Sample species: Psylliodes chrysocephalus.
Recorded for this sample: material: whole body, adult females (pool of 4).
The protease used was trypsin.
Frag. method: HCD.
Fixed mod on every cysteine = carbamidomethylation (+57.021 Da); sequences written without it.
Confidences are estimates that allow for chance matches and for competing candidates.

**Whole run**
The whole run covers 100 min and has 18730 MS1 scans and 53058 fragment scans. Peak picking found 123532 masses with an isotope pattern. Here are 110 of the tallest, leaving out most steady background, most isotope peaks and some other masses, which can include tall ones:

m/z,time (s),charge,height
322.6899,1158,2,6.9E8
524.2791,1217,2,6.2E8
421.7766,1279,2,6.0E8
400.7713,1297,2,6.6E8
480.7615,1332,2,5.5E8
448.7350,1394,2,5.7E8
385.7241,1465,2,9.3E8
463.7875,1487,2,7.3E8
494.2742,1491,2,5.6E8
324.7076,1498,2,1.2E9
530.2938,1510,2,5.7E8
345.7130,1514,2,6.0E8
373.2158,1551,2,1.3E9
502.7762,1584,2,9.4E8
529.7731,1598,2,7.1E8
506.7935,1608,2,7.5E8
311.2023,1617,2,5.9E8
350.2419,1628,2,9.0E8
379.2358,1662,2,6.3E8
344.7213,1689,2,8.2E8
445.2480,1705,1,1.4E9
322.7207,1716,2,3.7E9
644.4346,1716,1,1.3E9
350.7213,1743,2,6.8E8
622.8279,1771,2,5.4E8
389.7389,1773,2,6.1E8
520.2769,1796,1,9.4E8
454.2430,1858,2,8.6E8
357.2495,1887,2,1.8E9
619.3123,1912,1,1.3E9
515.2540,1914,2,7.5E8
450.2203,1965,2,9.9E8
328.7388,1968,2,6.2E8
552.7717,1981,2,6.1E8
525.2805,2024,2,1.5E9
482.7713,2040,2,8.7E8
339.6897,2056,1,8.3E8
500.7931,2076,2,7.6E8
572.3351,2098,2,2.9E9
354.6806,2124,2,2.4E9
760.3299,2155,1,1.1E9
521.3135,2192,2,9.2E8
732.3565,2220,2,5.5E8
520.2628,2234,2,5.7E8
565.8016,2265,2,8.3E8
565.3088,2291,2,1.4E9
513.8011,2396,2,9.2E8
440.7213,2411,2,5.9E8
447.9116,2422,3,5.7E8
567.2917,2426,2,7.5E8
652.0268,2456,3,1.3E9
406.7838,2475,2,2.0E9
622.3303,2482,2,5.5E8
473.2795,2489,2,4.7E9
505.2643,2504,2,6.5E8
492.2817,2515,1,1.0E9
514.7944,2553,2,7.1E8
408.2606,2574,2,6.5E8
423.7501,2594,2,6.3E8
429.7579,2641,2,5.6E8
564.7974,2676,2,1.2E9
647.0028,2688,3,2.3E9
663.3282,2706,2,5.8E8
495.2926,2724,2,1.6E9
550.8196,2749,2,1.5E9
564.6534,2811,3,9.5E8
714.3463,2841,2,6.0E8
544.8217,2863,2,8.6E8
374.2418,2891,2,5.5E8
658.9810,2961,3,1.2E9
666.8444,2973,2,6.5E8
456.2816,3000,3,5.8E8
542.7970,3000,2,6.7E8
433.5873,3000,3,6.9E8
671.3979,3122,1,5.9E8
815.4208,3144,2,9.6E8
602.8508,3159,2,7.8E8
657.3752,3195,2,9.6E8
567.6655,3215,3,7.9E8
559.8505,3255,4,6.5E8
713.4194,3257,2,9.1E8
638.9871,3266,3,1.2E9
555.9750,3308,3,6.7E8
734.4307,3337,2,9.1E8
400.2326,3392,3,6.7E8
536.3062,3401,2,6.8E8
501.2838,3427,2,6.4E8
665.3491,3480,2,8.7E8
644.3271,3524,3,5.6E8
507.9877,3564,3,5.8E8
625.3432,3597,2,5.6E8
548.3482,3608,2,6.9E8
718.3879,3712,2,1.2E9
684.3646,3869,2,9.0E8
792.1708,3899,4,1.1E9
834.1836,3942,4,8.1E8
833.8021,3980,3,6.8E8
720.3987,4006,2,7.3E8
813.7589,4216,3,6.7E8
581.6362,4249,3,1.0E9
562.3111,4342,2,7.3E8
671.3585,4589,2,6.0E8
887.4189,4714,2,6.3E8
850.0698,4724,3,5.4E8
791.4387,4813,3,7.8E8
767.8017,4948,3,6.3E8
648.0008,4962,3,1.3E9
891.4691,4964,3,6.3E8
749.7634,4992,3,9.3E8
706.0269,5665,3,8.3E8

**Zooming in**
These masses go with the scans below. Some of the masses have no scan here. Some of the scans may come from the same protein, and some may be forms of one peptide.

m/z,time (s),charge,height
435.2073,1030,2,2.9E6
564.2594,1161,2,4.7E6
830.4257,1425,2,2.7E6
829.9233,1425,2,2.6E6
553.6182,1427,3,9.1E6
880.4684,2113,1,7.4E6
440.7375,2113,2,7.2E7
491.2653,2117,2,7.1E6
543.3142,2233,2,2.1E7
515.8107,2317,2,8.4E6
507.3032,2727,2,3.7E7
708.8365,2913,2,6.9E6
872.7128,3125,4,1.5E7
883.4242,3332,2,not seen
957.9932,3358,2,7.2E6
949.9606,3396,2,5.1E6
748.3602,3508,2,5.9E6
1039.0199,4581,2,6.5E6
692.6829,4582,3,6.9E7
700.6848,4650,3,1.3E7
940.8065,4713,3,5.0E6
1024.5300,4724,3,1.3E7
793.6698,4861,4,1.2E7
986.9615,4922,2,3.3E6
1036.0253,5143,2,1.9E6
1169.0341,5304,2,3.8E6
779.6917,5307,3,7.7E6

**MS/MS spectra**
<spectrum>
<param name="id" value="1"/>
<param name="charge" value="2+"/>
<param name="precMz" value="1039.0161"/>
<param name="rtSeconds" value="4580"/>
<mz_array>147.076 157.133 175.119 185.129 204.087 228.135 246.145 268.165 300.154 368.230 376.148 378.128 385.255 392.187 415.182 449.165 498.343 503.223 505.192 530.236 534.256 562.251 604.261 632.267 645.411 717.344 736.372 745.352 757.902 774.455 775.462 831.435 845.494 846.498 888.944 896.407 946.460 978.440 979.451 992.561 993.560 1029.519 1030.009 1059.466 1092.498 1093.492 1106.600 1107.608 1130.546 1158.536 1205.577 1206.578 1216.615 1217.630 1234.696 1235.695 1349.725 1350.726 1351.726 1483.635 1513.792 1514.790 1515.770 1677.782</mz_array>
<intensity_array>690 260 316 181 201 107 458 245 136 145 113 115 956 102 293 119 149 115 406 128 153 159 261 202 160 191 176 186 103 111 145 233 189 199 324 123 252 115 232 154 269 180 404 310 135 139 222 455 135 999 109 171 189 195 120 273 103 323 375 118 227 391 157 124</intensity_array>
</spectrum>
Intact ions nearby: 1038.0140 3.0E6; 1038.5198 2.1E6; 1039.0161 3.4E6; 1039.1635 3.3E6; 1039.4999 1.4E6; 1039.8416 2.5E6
Best match: ATIIN[+0.9840]EEVLNGMLNDICR selected as M+1 - very low, 35%; alternatively ATIINEEVLNGMLNDICR selected as M+2 - very low, 15%; alternatively ATIINEEVLN[+0.9840]GMLNDICR selected as M+1 - very low, 5%
The 1 Da shift has two readings: isotope or deamidation.
Source protein: Signal recognition particle 54 kDa protein (PSYICH_LOCUS643, A0A9P0G3W6), if the peptide is right
Matched peaks, taking the likeliest candidate: precursor-NH3++ 1030.009, y1 175.119, b3-H2O 268.165, y8 M+1 979.451, y12++ 717.344, precursor-H2O++ 1029.519, y10 M+1 1206.578, y9 M+1 1093.492, y9 1092.498, y14 1677.782, y8 978.440, y10 1205.577

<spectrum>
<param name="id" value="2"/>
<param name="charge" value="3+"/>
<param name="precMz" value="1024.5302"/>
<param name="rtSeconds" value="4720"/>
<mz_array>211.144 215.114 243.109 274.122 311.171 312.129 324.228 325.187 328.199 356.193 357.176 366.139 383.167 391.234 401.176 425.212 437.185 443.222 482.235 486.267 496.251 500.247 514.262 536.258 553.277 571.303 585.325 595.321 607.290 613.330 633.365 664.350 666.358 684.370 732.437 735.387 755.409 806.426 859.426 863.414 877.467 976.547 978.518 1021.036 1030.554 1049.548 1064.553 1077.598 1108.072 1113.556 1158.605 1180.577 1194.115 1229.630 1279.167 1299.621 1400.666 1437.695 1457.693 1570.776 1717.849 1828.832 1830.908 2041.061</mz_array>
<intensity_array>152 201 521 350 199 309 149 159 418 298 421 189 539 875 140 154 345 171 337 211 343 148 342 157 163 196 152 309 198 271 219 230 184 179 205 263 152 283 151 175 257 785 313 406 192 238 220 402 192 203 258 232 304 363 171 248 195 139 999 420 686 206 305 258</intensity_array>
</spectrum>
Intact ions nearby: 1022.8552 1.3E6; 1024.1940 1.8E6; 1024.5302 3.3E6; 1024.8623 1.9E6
Best match: GGGALSAVAATSSPIIFIGTGEHIDDLEPFK selected as M+1 - high, 99%
Source protein: Signal recognition particle 54 kDa protein (PSYICH_LOCUS643, A0A9P0G3W6)
Matched peaks: y13 1457.693, y3 391.234, y15 1717.849, b4 243.109, y14 1570.776, a5 328.199, y18++ 1021.036, y23++ 1229.630, b7-H2O 496.251, b7 514.262, b8-H2O 595.321, y16 1830.908, y22++ 1194.115, b5 356.193, b8 613.330, y18 2041.061, y21++ 1158.605, y11 1299.621, y19++ 1064.553, y5 633.365, a7 486.267, y9 1113.556, a4 215.114, y12 1400.666, y20++ 1108.072, b9-H2O 666.358, b9 684.370, y7 863.414, b6 443.222, y24++ 1279.167, b6-H2O 425.212, b10 755.409, internal PI 211.144, y15++ 859.426, internal PII 324.228

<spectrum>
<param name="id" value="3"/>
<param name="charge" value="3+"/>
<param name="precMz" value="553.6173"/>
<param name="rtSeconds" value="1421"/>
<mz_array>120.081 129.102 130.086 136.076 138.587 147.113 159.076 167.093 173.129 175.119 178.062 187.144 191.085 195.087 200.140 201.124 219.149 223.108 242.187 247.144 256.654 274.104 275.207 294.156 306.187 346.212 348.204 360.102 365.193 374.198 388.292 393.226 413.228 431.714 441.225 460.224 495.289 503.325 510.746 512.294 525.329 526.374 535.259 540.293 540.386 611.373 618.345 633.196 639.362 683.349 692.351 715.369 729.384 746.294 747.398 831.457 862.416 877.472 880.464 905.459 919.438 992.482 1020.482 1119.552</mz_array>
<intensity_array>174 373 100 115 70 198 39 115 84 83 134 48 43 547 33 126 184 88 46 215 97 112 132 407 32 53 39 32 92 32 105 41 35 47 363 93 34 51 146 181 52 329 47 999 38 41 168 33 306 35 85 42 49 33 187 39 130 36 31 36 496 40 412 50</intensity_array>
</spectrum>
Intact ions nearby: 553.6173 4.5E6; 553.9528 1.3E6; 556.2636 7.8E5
Best match: GHVFVVTGDEDDLKK - high, 99%
Source protein: Uncharacterized protein (PSYICH_LOCUS1887, A0A9P0CHU3)
Matched peaks: b5 540.293, b2 195.087, y8 919.438, y9 1020.482, b3 294.156, y1-H2O 129.102, b4 441.225, b6 639.362, internal VF 247.144, y1 147.113, internal VF-CO 219.149, imm(F) 120.081, y5 618.345, y9++ 510.746, y2 275.207, y7 862.416, internal VT 201.124, a2 167.093, internal TGD 274.104, y3 388.292, y1-NH3 130.086, y8++ 460.224, y6-H2O++ 365.193, internal VT-CO 173.129, internal VFV 346.212, y10 1119.552, y6-H2O 729.384, y7++ 431.714, internal LK 242.187, internal TG 159.076, a4 413.228, y12++ 683.349, internal DED 360.102, y6++ 374.198

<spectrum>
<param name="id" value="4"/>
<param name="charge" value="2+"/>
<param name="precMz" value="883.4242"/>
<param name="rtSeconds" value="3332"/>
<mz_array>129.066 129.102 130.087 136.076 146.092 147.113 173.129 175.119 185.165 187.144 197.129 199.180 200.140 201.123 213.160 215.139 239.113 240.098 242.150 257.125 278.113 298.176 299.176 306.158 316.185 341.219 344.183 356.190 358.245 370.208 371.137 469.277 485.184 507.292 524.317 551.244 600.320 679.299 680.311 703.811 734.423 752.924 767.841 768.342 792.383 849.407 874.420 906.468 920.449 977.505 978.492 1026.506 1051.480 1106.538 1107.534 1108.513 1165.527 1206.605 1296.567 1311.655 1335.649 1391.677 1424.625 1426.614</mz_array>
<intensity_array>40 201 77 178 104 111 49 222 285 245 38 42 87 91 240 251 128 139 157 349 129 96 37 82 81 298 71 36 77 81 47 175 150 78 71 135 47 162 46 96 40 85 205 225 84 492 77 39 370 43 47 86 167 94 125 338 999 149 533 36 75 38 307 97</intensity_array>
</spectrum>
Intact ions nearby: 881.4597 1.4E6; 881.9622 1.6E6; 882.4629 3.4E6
Best match: VLQQMGGMAGLQNMMR selected as M+1 - high, 99%
Source protein: Signal recognition particle 54 kDa protein (PSYICH_LOCUS643, A0A9P0G3W6)
Matched peaks: y11 1165.527, y12 1296.567, y7 849.407, y8 920.449, internal QQ 257.125, y10 1108.513, y13 1424.625, b3 341.219, a2 185.165, b2 213.160, y14-NH3++ 768.342, y1 175.119, b4 469.277, y9 1051.480, y5 679.299, internal LQ 242.150, y4 551.244, y6 792.383, y2 306.158, internal LQQ 370.208, b5 600.320, internal AG 129.066, internal LQN 356.190

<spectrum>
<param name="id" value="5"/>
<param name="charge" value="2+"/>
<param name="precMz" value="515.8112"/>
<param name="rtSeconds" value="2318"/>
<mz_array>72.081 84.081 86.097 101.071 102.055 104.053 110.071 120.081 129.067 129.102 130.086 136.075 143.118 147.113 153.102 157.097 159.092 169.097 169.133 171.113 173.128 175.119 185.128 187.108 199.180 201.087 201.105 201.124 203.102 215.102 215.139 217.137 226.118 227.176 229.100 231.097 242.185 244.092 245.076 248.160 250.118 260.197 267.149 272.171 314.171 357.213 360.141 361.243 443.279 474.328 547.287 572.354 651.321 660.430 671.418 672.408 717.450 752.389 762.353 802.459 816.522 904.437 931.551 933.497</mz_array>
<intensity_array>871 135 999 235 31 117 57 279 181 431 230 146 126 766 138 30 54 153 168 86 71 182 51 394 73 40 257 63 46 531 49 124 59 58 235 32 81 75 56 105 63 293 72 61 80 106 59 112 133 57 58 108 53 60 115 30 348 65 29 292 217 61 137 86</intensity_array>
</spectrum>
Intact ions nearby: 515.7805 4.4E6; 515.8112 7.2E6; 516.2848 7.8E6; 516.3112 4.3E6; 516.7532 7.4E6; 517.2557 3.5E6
Best match: VDVGSVIITK - high, 99%
Source protein: Signal recognition particle 54 kDa protein (PSYICH_LOCUS643, A0A9P0G3W6)
Matched peaks: imm(L/I) 86.097, imm(V) 72.081, y1 147.113, b2 215.102, y1-H2O 129.102, a2 187.108, y7 717.450, y1-NH3 130.086, y8 816.522, y9 931.551, imm(K-NH3) 84.081, y3 361.243, internal GSVI 357.213, y2 248.160, b3 314.171, internal II-CO 199.180, y6 660.430, internal II 227.176, y4 474.328, internal IT 215.139, internal VG 157.097

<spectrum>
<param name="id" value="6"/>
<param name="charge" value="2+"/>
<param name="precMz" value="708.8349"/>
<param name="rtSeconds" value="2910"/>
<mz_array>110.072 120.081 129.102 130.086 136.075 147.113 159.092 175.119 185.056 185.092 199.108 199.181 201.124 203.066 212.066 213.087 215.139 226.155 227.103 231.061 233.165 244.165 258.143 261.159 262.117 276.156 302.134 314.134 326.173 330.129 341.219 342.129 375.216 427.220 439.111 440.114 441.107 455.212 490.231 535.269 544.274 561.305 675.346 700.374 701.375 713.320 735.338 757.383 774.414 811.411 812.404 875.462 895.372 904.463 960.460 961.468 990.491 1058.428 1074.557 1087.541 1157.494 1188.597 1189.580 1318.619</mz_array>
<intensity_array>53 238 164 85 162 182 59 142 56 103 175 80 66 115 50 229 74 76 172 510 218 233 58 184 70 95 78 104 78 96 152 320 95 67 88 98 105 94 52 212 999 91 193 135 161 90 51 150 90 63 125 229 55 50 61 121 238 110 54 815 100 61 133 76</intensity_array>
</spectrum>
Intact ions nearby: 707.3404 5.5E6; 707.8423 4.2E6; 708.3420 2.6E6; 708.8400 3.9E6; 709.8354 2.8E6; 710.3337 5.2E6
Best match: DDVPDTVNWVEK - high, 99%
Source protein: Uncharacterized protein (PSYICH_LOCUS1887, A0A9P0CHU3)
Matched peaks: y9++ 544.274, y9 1087.541, b2 231.061, y8 990.491, y7 875.462, internal PD 213.087, y9-H2O++ 535.269, y5 675.346, y1 147.113, y1-H2O 129.102, y6-NH3 757.383, a2 203.066, internal PDT 314.134, internal PD-CO 185.092, b3 330.129, y2 276.156, y4 561.305, internal PDTVNW 713.320, y6 774.414, y1-NH3 130.086, a3 302.134, internal TV 201.124, imm(W) 159.092, y2-H2O 258.143

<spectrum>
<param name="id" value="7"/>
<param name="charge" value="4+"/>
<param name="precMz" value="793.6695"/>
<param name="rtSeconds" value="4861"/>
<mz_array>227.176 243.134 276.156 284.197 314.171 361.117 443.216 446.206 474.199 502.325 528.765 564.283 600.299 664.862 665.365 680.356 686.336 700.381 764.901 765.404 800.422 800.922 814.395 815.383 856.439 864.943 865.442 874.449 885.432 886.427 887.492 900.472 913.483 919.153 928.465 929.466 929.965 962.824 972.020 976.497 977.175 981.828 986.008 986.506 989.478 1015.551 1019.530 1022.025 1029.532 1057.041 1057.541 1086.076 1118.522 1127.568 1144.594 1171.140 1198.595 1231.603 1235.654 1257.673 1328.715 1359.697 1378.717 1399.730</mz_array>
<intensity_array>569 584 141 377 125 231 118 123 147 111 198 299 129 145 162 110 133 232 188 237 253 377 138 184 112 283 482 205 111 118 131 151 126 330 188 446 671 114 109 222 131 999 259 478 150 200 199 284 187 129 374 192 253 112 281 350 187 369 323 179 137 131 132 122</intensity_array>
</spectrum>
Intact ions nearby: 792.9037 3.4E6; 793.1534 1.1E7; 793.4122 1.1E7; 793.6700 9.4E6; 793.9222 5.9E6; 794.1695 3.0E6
Best match: LLGMGDIEGLIDKVNELKLEDNEELLEK selected as M+2 - high, 99%
Source protein: Signal recognition particle 54 kDa protein (PSYICH_LOCUS643, A0A9P0G3W6)
Matched peaks: y26+++ 981.828, b2 227.176, b3 284.197, y10 1231.603, y20++ 1171.140, y24+++ 919.153, y21++ 1235.654, y9 1118.522, internal GMGD 361.117, y7 874.449, y27+++ 1019.530, y18++ 1086.076, y27++++ 764.901, y17++ 1029.532, y8 989.478, y2 276.156, y11 1359.697, b9 886.427, y25+++ 962.824, y7-H2O 856.439, y4 502.325, y11++ 680.356, y16++ 972.020

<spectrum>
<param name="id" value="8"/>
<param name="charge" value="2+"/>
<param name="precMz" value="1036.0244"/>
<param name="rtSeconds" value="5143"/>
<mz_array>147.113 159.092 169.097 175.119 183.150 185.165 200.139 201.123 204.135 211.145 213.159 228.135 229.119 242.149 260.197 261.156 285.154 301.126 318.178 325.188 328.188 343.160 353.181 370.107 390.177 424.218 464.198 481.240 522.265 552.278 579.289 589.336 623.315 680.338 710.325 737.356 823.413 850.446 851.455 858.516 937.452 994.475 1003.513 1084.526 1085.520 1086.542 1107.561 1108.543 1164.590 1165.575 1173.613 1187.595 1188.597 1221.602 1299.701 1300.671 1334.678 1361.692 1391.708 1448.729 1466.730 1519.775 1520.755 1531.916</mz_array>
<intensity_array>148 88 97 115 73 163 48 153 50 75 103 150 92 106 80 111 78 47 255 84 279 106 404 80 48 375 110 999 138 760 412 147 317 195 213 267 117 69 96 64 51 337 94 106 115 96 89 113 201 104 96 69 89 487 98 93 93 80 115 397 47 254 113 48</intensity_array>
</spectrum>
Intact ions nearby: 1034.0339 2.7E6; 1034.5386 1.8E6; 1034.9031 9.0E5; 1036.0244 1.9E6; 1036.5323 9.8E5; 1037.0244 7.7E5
Best match: [-17.0265]-QLQAGAAGGLGGLGNLMGGFGGGK - high, 99%
Source protein: Signal recognition particle 54 kDa protein (PSYICH_LOCUS643, A0A9P0G3W6)
Matched peaks: b5 481.240, b6 552.278, y14 1221.602, y7 579.289, b3 353.181, y17 1448.729, b4 424.218, y11 994.475, b7 623.315, b9 737.356, y4 318.178, y18 1519.775, y8 710.325, y13 1164.590, b8 680.338, internal NL 228.135, y1 147.113, y6 522.265, y9 823.413, y16 1391.708, y3 261.156, internal LQ 242.149, y15 1334.678, y12 1107.561, a3 325.188, internal LGN 285.154, b10 850.446, y10 937.452, y2 204.135, internal NL-CO 200.139

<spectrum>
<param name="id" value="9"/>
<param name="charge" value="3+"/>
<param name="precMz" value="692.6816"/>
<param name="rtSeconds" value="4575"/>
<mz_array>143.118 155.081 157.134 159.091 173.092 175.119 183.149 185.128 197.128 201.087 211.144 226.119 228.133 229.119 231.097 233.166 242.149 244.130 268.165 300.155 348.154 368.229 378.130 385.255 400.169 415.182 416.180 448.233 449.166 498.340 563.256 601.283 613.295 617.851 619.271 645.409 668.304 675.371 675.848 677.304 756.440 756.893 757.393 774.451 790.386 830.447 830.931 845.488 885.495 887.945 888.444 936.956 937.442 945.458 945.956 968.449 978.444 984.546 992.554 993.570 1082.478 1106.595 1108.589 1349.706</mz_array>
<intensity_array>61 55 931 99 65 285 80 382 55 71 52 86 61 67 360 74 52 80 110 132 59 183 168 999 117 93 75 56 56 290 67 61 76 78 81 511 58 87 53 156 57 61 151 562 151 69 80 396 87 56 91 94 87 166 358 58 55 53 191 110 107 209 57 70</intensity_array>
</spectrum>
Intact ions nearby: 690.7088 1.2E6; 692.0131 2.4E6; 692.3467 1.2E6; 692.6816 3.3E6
Best match: ATIINEEVLNGMLNDICR selected as M+1 - fairly high, 85%
Source protein: Signal recognition particle 54 kDa protein (PSYICH_LOCUS643, A0A9P0G3W6)
Matched peaks: y1 175.119, y5 677.304, y6 790.386, b3-H2O 268.165, y4 563.256, b2 173.092, y3 448.233, b2-H2O 155.081, y8 978.444

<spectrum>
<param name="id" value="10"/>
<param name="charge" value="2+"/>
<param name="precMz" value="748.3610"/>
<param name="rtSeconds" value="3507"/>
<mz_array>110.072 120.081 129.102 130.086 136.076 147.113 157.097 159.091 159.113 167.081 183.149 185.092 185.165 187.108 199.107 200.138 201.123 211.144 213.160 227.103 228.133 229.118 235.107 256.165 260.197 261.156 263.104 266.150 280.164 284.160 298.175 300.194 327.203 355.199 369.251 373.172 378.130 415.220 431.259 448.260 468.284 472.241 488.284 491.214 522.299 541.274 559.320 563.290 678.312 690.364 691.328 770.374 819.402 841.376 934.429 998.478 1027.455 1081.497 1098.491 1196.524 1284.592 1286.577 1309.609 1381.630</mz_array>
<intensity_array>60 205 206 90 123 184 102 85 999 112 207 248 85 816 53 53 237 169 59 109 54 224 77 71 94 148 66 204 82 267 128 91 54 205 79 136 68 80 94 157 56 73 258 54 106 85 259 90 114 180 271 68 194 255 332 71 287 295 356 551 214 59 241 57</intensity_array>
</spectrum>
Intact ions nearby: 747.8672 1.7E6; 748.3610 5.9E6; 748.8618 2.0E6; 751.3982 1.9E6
Best match: SVIDFDEMAGGLNK - high, 99%
Source protein: Signal recognition particle 54 kDa protein (PSYICH_LOCUS643, A0A9P0G3W6)
Matched peaks: a2 159.113, b2 187.108, y11 1196.524, y9 934.429, y10 1081.497, y6 559.320, y5 488.284, y12 1309.609, internal ID-CO 201.123, internal ID 229.118, y1-H2O 129.102, imm(F) 120.081, y8 819.402, y1 147.113, y7 690.364, y2 261.156, y4 431.259, b3 300.194, y1-NH3 130.086, internal VI-CO 185.165, b4 415.220, internal DF-CO 235.107, internal DFD 378.130, internal DF 263.104, internal VI 213.160, internal IDFD 491.214, internal LN 228.133, internal LN-CO 200.138

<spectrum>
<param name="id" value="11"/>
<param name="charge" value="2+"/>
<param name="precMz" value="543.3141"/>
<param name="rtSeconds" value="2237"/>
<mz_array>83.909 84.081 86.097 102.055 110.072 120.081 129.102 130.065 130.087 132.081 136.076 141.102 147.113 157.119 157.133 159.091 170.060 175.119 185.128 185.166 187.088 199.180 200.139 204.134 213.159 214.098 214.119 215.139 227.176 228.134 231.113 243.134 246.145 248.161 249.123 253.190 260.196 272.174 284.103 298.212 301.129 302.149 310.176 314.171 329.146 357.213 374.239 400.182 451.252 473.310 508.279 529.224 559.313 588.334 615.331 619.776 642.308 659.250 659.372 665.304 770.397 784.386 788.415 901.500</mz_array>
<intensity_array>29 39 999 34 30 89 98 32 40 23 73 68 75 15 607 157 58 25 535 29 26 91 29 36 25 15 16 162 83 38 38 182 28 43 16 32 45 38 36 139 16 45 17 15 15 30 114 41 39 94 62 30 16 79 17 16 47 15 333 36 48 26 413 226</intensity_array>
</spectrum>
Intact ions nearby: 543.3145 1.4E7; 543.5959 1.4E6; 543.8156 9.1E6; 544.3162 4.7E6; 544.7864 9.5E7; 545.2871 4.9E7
Best match: ALIEADVNIK - high, 99%
Source protein: Signal recognition particle 54 kDa protein (PSYICH_LOCUS643, A0A9P0G3W6)
Matched peaks: imm(L/I) 86.097, a2 157.133, b2 185.128, y7 788.415, y6 659.372, y8 901.500, internal IE 243.134, internal IE-CO 215.139, b3 298.212, y3 374.239, y1-H2O 129.102, y4 473.310, internal LI-CO 199.180, internal LI 227.176, y5 588.334, y1 147.113, y7-H2O 770.397, y2 260.196, internal ADVN 400.182, y1-NH3 130.087, imm(K-NH3) 84.081, y8++ 451.252, internal NI 228.134, imm(E) 102.055, y3-NH3 357.213, internal NI-CO 200.139, internal VN 214.119, internal IEA 314.171, internal DVN 329.146

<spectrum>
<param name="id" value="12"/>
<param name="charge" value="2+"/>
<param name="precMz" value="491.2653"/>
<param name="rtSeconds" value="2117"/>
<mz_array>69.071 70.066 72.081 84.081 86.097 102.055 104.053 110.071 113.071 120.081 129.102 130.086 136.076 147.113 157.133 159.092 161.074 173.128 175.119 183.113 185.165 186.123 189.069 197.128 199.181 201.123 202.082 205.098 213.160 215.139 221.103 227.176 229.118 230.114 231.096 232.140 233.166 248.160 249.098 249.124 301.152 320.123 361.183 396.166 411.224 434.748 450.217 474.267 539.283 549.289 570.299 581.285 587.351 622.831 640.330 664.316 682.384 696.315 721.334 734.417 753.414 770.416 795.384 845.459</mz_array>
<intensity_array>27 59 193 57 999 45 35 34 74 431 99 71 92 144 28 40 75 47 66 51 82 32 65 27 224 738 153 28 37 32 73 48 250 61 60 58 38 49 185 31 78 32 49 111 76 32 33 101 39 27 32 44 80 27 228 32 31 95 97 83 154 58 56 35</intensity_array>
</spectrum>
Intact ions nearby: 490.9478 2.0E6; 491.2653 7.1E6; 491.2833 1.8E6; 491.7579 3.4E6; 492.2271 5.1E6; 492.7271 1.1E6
Best match: DLITQYTK - high, 99%
Source protein: Signal recognition particle 54 kDa protein (PSYICH_LOCUS643, A0A9P0G3W6)
Matched peaks: imm(L/I) 86.097, a2 201.123, b2 229.118, y5 640.330, internal LI-CO 199.181, y6 753.414, y1 147.113, y1-H2O 129.102, imm(Y) 136.076, y3 411.224, y1-NH3 130.086, internal TQ 230.114, imm(K-NH3) 84.081, y2 248.160, internal LI 227.176, y4 539.283, internal IT 215.139, internal IT-H2O 197.128

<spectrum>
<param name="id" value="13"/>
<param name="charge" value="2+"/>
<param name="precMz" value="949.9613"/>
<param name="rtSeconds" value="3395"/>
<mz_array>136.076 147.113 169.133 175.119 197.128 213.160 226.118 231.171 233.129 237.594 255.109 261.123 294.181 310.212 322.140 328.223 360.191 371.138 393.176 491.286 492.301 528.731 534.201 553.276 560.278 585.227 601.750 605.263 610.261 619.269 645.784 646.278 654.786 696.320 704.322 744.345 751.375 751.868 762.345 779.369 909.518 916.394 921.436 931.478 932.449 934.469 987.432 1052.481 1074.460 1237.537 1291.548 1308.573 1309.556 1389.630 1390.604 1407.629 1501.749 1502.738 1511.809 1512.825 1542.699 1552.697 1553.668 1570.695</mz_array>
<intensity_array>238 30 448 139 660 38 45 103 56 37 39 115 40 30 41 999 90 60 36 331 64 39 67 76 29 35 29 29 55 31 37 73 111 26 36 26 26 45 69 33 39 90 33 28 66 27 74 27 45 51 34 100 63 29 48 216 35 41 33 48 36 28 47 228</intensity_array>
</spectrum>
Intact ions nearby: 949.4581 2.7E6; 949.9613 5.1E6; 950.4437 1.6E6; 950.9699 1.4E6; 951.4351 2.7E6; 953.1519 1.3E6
Best match: NKDNQCGVASYAVYPVL selected as M+1 - high, 99%
Source protein: Uncharacterized protein (PSYICH_LOCUS1887, A0A9P0CHU3)
Matched peaks: y3 328.223, internal PV 197.128, internal PV-CO 169.133, y4 491.286, imm(Y) 136.076, b14 1570.695, b13 1407.629, internal YP 261.123, b12++ 654.786, y2 231.171, b12 1308.573, internal VYP 360.191, b8 916.394, b9 987.432, b12-NH3++ 646.278, internal YP-CO 233.129, b11-H2O++ 610.261, b11 1237.537, b13-NH3 1390.604, b14-NH3 1553.668, b2-NH3 226.118, b10 1074.460, internal ASY 322.140, b10-H2O++ 528.731, y2-H2O 213.160, b12-H2O++ 645.784, b13++ 704.322, internal ASYA 393.176, a14 1542.699, b12-NH3 1291.548, b11++ 619.269, y3-H2O 310.212, b13-H2O 1389.630, b14-H2O 1552.697

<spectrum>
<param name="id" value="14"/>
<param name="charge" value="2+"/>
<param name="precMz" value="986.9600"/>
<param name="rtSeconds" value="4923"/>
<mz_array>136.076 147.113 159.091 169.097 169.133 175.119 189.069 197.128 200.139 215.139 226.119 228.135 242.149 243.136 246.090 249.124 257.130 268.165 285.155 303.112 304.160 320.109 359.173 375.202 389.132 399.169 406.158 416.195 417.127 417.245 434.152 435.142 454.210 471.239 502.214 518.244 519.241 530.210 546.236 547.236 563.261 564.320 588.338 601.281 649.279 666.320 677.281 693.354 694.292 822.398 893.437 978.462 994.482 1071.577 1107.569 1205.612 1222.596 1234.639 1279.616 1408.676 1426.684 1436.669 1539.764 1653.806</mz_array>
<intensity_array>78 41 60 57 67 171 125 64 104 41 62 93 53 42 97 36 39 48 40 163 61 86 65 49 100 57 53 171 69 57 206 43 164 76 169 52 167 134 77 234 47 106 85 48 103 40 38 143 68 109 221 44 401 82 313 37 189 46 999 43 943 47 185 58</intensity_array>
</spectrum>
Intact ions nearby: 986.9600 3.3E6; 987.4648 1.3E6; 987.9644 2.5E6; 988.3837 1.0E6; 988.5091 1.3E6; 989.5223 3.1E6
Best match: MGMNLFGDLTAEEFLER - high, 99%
Source protein: Uncharacterized protein (PSYICH_LOCUS1887, A0A9P0CHU3)
Matched peaks: y11 1279.616, y12 1426.684, y8 994.482, y9 1107.569, b5 547.236, y7 893.437, b4 434.152, y10 1222.596, y13 1539.764, internal GMNL 416.195, y1 175.119, a5 519.241, internal GMN 303.112, y5 693.354, b5-NH3 530.210, b2 189.069, y6 822.398, y4 564.320, internal NL-CO 200.139, internal MN 246.090, internal NL 228.135, b3 320.109, b4-NH3 417.127, internal MNL 359.173, internal LT-H2O 197.128, y2 304.160, y14 1653.806, y3 417.245, a4 406.158, internal NLF 375.202, y12-H2O 1408.676, internal LE 243.136, internal LT 215.139, b6-NH3 677.281

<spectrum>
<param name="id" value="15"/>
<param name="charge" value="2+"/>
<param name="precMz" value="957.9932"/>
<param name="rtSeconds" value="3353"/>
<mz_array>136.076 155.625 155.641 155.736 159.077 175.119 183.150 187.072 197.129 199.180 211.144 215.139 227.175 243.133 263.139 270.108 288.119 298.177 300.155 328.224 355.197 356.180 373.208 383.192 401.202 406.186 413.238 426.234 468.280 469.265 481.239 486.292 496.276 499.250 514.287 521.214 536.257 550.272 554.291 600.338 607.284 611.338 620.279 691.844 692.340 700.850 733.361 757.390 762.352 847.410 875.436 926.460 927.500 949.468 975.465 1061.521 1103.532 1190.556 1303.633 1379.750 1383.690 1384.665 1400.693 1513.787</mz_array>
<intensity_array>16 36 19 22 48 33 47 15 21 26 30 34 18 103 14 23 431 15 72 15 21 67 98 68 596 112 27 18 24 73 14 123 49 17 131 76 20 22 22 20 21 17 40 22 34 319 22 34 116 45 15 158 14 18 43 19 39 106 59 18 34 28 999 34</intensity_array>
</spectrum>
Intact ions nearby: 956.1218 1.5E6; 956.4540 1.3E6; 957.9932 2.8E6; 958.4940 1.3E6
Best match: TGELIPLSQQNLVDCAR selected as M+1 - high, 99%
Source protein: Uncharacterized protein (PSYICH_LOCUS1887, A0A9P0CHU3)
Matched peaks: y12 1400.693, b4 401.202, b3 288.119, y12++ 700.850, b5 514.287, a5 486.292, y3 406.186, y10 1190.556, internal EL 243.133, a4 373.208, y4 521.214, internal GEL 300.155, b4-H2O 383.192, y11 1303.633, b5-H2O 496.276, b2 159.077, internal IP-CO 183.150, y7 847.410, y8 975.465, y5 620.279, y9 1103.532, internal EL-CO 215.139, y13++ 757.390, y13 1513.787, y12-NH3++ 692.340, y1 175.119, internal IP 211.144, internal GELI 413.238, internal LI-CO 199.180, b3-H2O 270.108, y6 733.361, y12-H2O++ 691.844, internal PLSQQ 554.291, internal LI 227.175, internal PLSQ 426.234, b6 611.338, internal PLS 298.177, internal GE 187.072

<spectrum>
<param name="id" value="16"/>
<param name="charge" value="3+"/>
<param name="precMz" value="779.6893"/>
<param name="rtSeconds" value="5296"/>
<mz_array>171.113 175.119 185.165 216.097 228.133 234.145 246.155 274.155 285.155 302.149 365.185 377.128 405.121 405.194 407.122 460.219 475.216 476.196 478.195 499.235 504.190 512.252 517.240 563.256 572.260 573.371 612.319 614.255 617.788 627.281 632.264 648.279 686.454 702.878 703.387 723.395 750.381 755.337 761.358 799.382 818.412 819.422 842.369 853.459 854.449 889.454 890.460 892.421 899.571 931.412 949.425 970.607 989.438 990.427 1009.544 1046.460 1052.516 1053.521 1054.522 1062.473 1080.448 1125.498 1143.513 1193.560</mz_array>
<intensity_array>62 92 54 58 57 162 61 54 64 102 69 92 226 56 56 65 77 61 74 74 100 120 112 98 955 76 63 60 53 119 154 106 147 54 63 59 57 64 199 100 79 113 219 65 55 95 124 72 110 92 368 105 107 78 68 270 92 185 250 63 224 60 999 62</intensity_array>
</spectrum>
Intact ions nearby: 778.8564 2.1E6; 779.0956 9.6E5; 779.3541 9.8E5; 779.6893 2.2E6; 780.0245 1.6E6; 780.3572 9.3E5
Best match: MGPFSQIMGMIPGFSQDFMSK selected as M+1 - high, 99%
Source protein: Signal recognition particle 54 kDa protein (PSYICH_LOCUS643, A0A9P0G3W6)
Matched peaks: y10 1143.513, y10++ 572.260, b9 949.425, y9 1046.460, y7 842.369, b7 761.358, y2 234.145, internal PGFSQD 632.264, y4 512.252, y5 627.281, internal PGFSQ 517.240, y8 989.438, b6 648.279, internal GPF 302.149, y10-H2O++ 563.256, b9-H2O 931.412, internal FSQD 478.195, y3 365.185, internal PFSQ 460.219, y6 755.337, b11 1193.560, y10-H2O 1125.498, internal SQ 216.097

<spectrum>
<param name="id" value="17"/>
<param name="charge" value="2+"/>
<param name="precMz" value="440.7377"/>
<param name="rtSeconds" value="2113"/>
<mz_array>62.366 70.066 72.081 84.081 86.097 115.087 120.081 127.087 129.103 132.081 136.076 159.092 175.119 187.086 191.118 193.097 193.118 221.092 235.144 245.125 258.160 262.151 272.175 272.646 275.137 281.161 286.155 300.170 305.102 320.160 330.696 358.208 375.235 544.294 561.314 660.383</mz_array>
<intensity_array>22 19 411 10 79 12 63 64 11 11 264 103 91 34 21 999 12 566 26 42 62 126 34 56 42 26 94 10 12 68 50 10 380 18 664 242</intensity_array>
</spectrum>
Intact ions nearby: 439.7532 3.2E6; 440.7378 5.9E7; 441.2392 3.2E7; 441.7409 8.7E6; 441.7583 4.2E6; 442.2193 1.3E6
Best match: GYVWLSR - fairly high, 95%
Source protein: Uncharacterized protein (PSYICH_LOCUS1887, A0A9P0CHU3)
Matched peaks: a2 193.097, y4 561.314, b2 221.092, imm(V) 72.081, y3 375.235, imm(Y) 136.076, y5 660.383, y2 262.151, imm(W) 159.092, internal VW 286.155, y1 175.119, imm(L/I) 86.097, b3 320.160, internal VW-CO 258.160, y4-NH3++ 272.646, y5++ 330.696, y2-NH3 245.125, internal WL-CO 272.175, y4++ 281.161, internal WL 300.170, y3-NH3 358.208

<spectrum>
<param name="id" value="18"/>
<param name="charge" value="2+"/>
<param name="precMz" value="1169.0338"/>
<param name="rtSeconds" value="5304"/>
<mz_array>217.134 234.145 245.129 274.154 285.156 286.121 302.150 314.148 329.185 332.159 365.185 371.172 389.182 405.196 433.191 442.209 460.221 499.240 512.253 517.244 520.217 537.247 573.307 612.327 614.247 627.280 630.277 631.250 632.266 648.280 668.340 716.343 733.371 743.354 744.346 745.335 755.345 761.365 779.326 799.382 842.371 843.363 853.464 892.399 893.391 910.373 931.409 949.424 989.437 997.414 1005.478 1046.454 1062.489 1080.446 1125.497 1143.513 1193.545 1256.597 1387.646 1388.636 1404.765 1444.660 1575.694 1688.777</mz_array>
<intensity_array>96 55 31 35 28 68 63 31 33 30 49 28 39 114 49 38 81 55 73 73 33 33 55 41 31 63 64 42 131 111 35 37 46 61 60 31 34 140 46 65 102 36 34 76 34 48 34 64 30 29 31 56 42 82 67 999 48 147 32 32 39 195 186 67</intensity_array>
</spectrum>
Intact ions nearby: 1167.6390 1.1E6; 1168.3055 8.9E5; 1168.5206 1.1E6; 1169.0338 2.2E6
Best match: MGPFSQIMGMIPGFSQDFMSK selected as M+1 - high, 99%
Source protein: Signal recognition particle 54 kDa protein (PSYICH_LOCUS643, A0A9P0G3W6)
Matched peaks: y10 1143.513, y13 1444.660, y14 1575.694, y11 1256.597, b7 761.365, internal PGFSQD 632.266, a4 405.196, b6 648.280, y7 842.371, internal PF-CO 217.134, internal PFSQ 460.221, b8 892.399, y4 512.253, internal PGFSQ 517.244, b3 286.121, y15 1688.777, y10-H2O 1125.497, b9 949.424, y5 627.280, internal GPF 302.150, b7-H2O 743.354, y9 1046.454, internal PFSQI 573.307, y2 234.145, y3 365.185, b4 433.191, b11 1193.545, a7 733.371, b6-NH3 631.250, internal GPFS 389.182, y6 755.345, b9-H2O 931.409, b5 520.217, y12 1387.646, internal PFS-H2O 314.148, internal PF 245.129, y8 989.437, internal PFS 332.159

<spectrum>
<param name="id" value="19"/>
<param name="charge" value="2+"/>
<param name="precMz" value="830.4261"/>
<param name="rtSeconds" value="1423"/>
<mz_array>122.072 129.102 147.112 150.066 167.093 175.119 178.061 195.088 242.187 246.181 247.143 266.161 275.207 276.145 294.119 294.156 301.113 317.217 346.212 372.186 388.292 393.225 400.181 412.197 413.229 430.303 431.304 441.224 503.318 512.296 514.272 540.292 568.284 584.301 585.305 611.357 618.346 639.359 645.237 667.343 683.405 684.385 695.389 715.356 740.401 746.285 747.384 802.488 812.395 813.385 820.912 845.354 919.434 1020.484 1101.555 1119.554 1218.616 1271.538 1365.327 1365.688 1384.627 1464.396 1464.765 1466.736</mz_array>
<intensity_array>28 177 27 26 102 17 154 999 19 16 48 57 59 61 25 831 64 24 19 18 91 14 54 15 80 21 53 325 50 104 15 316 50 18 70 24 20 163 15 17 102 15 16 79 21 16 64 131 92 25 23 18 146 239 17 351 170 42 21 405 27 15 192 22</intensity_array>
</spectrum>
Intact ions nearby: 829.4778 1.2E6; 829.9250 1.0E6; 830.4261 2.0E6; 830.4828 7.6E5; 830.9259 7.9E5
Best match: GHVFVVTGDEDDLKK selected as M+1 - high, 99%
Source protein: Uncharacterized protein (PSYICH_LOCUS1887, A0A9P0CHU3)
Matched peaks: b2 195.088, b3 294.156, y12 1365.688, y10 1119.554, b4 441.224, b5 540.292, y9 1020.484, y13 1464.765, y1-H2O 129.102, y11 1218.616, b6 639.359, y8 919.434, a5 512.296, a2 167.093, y3 388.292, a4 413.229, y6 747.384, b3-H2O 276.145, y2 275.207, a3 266.161, y4 503.318, internal VF 247.143, b12 1271.538, y1 147.112, b13 1384.627, precursor-H2O++ 820.912, b7 740.401, y5 618.346, internal VFV 346.212, internal LK 242.187, y10-H2O 1101.555

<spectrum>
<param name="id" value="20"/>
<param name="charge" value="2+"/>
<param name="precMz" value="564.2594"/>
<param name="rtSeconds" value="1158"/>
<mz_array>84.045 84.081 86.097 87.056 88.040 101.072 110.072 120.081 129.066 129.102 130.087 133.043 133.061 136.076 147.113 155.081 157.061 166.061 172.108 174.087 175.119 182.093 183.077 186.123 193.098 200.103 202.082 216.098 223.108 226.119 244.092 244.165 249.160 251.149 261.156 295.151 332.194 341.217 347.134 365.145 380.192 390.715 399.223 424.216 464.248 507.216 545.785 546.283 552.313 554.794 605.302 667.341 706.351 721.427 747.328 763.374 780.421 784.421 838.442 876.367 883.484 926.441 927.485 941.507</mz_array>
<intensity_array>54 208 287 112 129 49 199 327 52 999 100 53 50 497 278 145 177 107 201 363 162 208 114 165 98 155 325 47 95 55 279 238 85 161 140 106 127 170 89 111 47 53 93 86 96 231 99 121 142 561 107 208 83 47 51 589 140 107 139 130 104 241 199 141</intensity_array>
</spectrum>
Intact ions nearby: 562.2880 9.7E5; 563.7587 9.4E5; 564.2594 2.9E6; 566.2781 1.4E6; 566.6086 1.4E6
Best match: NSYGTSWGQK - high, 99%
Source protein: Uncharacterized protein (PSYICH_LOCUS1887, A0A9P0CHU3)
Matched peaks: y1-H2O 129.102, y7 763.374, imm(Y) 136.076, a2 174.087, b2 202.082, y1 147.113, y8 926.441, imm(K-NH3) 84.081, y3 332.194, a1 87.056, b3 365.145, y5 605.302, y1-NH3 130.087, b3-H2O 347.134, y6 706.351, imm(Q-NH3) 84.045, imm(Q) 101.072

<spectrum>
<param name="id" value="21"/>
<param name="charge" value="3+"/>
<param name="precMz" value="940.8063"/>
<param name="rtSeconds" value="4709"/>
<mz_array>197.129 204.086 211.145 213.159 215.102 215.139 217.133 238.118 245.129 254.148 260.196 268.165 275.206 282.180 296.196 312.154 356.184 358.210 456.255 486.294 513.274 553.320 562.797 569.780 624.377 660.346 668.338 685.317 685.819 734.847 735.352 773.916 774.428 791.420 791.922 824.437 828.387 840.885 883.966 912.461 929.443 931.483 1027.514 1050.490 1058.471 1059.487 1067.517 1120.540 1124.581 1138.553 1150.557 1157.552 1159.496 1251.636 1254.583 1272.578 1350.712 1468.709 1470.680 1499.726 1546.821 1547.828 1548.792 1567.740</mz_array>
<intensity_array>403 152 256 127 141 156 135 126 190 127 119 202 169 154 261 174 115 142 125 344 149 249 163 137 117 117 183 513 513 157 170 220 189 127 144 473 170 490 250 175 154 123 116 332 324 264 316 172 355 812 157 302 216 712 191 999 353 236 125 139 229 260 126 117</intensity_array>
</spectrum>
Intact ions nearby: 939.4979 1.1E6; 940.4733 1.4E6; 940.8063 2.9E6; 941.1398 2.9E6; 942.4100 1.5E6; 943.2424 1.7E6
Best match: IPFYGSYTEVDPVVIAQDGVDMFKK selected as M+2 - high, 98%
Source protein: Signal recognition particle 54 kDa protein (PSYICH_LOCUS643, A0A9P0G3W6)
Matched peaks: b11 1272.578, y10 1138.553, y11 1251.636, y7 824.437, internal PV 197.129, y12 1350.712, y9-NH3 1050.490, b9 1058.471, y9 1067.517, b10 1157.552, internal PVV 296.196, y14 M+1 1547.828, b2 211.145, y4 553.320, b13 1468.709, y14 1546.821, y14++ 773.916, b11-H2O 1254.583, internal PF 245.129, y5 668.338, internal VDP 312.154, y10-H2O 1120.540, b7 828.387, y2 275.206, b8 929.443, b3 358.210, internal VD 215.102, y10++ 569.780, internal PF-CO 217.133, internal VI 213.159, b14 1567.740

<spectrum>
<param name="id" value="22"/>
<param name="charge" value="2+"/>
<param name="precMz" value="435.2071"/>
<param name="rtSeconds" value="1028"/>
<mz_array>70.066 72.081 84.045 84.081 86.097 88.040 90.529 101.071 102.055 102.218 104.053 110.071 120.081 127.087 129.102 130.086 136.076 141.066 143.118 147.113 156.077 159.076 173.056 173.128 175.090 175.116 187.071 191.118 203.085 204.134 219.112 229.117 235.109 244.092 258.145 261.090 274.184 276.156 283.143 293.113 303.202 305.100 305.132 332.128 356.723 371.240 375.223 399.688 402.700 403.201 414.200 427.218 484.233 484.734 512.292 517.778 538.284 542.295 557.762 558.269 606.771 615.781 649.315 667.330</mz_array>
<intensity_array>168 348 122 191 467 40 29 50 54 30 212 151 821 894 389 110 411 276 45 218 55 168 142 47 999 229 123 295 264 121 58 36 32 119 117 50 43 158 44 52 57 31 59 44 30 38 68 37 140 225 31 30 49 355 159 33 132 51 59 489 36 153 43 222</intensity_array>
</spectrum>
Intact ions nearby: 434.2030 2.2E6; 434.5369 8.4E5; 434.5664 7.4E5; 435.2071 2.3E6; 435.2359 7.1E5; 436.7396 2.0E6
Best match: AMEYVEK - high, 99%
Source protein: Uncharacterized protein (PSYICH_LOCUS1887, A0A9P0CHU3)
Matched peaks: a2 175.090, imm(Y) 136.076, y1-H2O 129.102, imm(V) 72.081, b2 203.085, y5 667.330, y1 147.113, imm(M) 104.053, imm(K-NH3) 84.081, y2 276.156, y4 538.284, imm(E-H2O) 84.045, y2-H2O 258.145, y1-NH3 130.086, y3 375.223, imm(E) 102.055, b3 332.128, y5-H2O 649.315, y6++ 399.688

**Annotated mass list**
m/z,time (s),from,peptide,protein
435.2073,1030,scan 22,AMEYVEK,Uncharacterized protein (A0A9P0CHU3)
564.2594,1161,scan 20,NSYGTSWGQK,Uncharacterized protein (A0A9P0CHU3)
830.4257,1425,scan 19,GHVFVVTGDEDDLKK selected as M+1,Uncharacterized protein (A0A9P0CHU3)
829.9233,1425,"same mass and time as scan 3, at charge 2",GHVFVVTGDEDDLKK,Uncharacterized protein (A0A9P0CHU3)
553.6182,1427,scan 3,GHVFVVTGDEDDLKK,Uncharacterized protein (A0A9P0CHU3)
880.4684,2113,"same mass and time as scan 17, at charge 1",GYVWLSR,Uncharacterized protein (A0A9P0CHU3)
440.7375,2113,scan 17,GYVWLSR,Uncharacterized protein (A0A9P0CHU3)
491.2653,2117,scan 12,DLITQYTK,Signal recognition particle 54 kDa protein (A0A9P0G3W6)
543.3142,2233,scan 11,ALIEADVNIK,Signal recognition particle 54 kDa protein (A0A9P0G3W6)
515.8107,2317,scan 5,VDVGSVIITK,Signal recognition particle 54 kDa protein (A0A9P0G3W6)
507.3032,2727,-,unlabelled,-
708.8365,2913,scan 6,DDVPDTVNWVEK,Uncharacterized protein (A0A9P0CHU3)
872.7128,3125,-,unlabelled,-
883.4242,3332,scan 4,VLQQMGGMAGLQNMMR selected as M+1,Signal recognition particle 54 kDa protein (A0A9P0G3W6)
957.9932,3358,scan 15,TGELIPLSQQNLVDCAR selected as M+1,Uncharacterized protein (A0A9P0CHU3)
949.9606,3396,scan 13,NKDNQCGVASYAVYPVL selected as M+1,Uncharacterized protein (A0A9P0CHU3)
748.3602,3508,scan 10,SVIDFDEMAGGLNK,Signal recognition particle 54 kDa protein (A0A9P0G3W6)
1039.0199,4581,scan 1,ATIIN[+0.9840]EEVLNGMLNDICR selected as M+1 (only a guess),"Signal recognition particle 54 kDa protein (A0A9P0G3W6), if the peptide is right"
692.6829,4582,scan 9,ATIINEEVLNGMLNDICR selected as M+1,Signal recognition particle 54 kDa protein (A0A9P0G3W6)
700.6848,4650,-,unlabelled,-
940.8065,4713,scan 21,IPFYGSYTEVDPVVIAQDGVDMFKK selected as M+2,Signal recognition particle 54 kDa protein (A0A9P0G3W6)
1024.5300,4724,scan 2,GGGALSAVAATSSPIIFIGTGEHIDDLEPFK selected as M+1,Signal recognition particle 54 kDa protein (A0A9P0G3W6)
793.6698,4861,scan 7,LLGMGDIEGLIDKVNELKLEDNEELLEK selected as M+2,Signal recognition particle 54 kDa protein (A0A9P0G3W6)
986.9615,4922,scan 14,MGMNLFGDLTAEEFLER,Uncharacterized protein (A0A9P0CHU3)
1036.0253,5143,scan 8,[-17.0265]-QLQAGAAGGLGGLGNLMGGFGGGK,Signal recognition particle 54 kDa protein (A0A9P0G3W6)
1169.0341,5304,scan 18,MGPFSQIMGMIPGFSQDFMSK selected as M+1,Signal recognition particle 54 kDa protein (A0A9P0G3W6)
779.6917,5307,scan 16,MGPFSQIMGMIPGFSQDFMSK selected as M+1,Signal recognition particle 54 kDa protein (A0A9P0G3W6)

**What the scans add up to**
- Scans 2, 4, 5, 7, 8, 9, 10, 11, 12, 16, 18 and 21: 11 peptides of Signal recognition particle 54 kDa protein (PSYICH_LOCUS643, A0A9P0G3W6). These scans cover residues 20-47, 58-71, 157-181, 240-249, 256-286, 294-321, 342-362, 419-426 and 470-509 of its 509 residues. Scan 1 may belong here too.
- Scans 3, 6, 13, 14, 15, 17, 19, 20 and 22: 8 peptides of Uncharacterized protein (PSYICH_LOCUS1887, A0A9P0CHU3). These scans cover residues 71-87, 111-122, 154-170, 184-190, 222-236 and 295-328 of its 328 residues.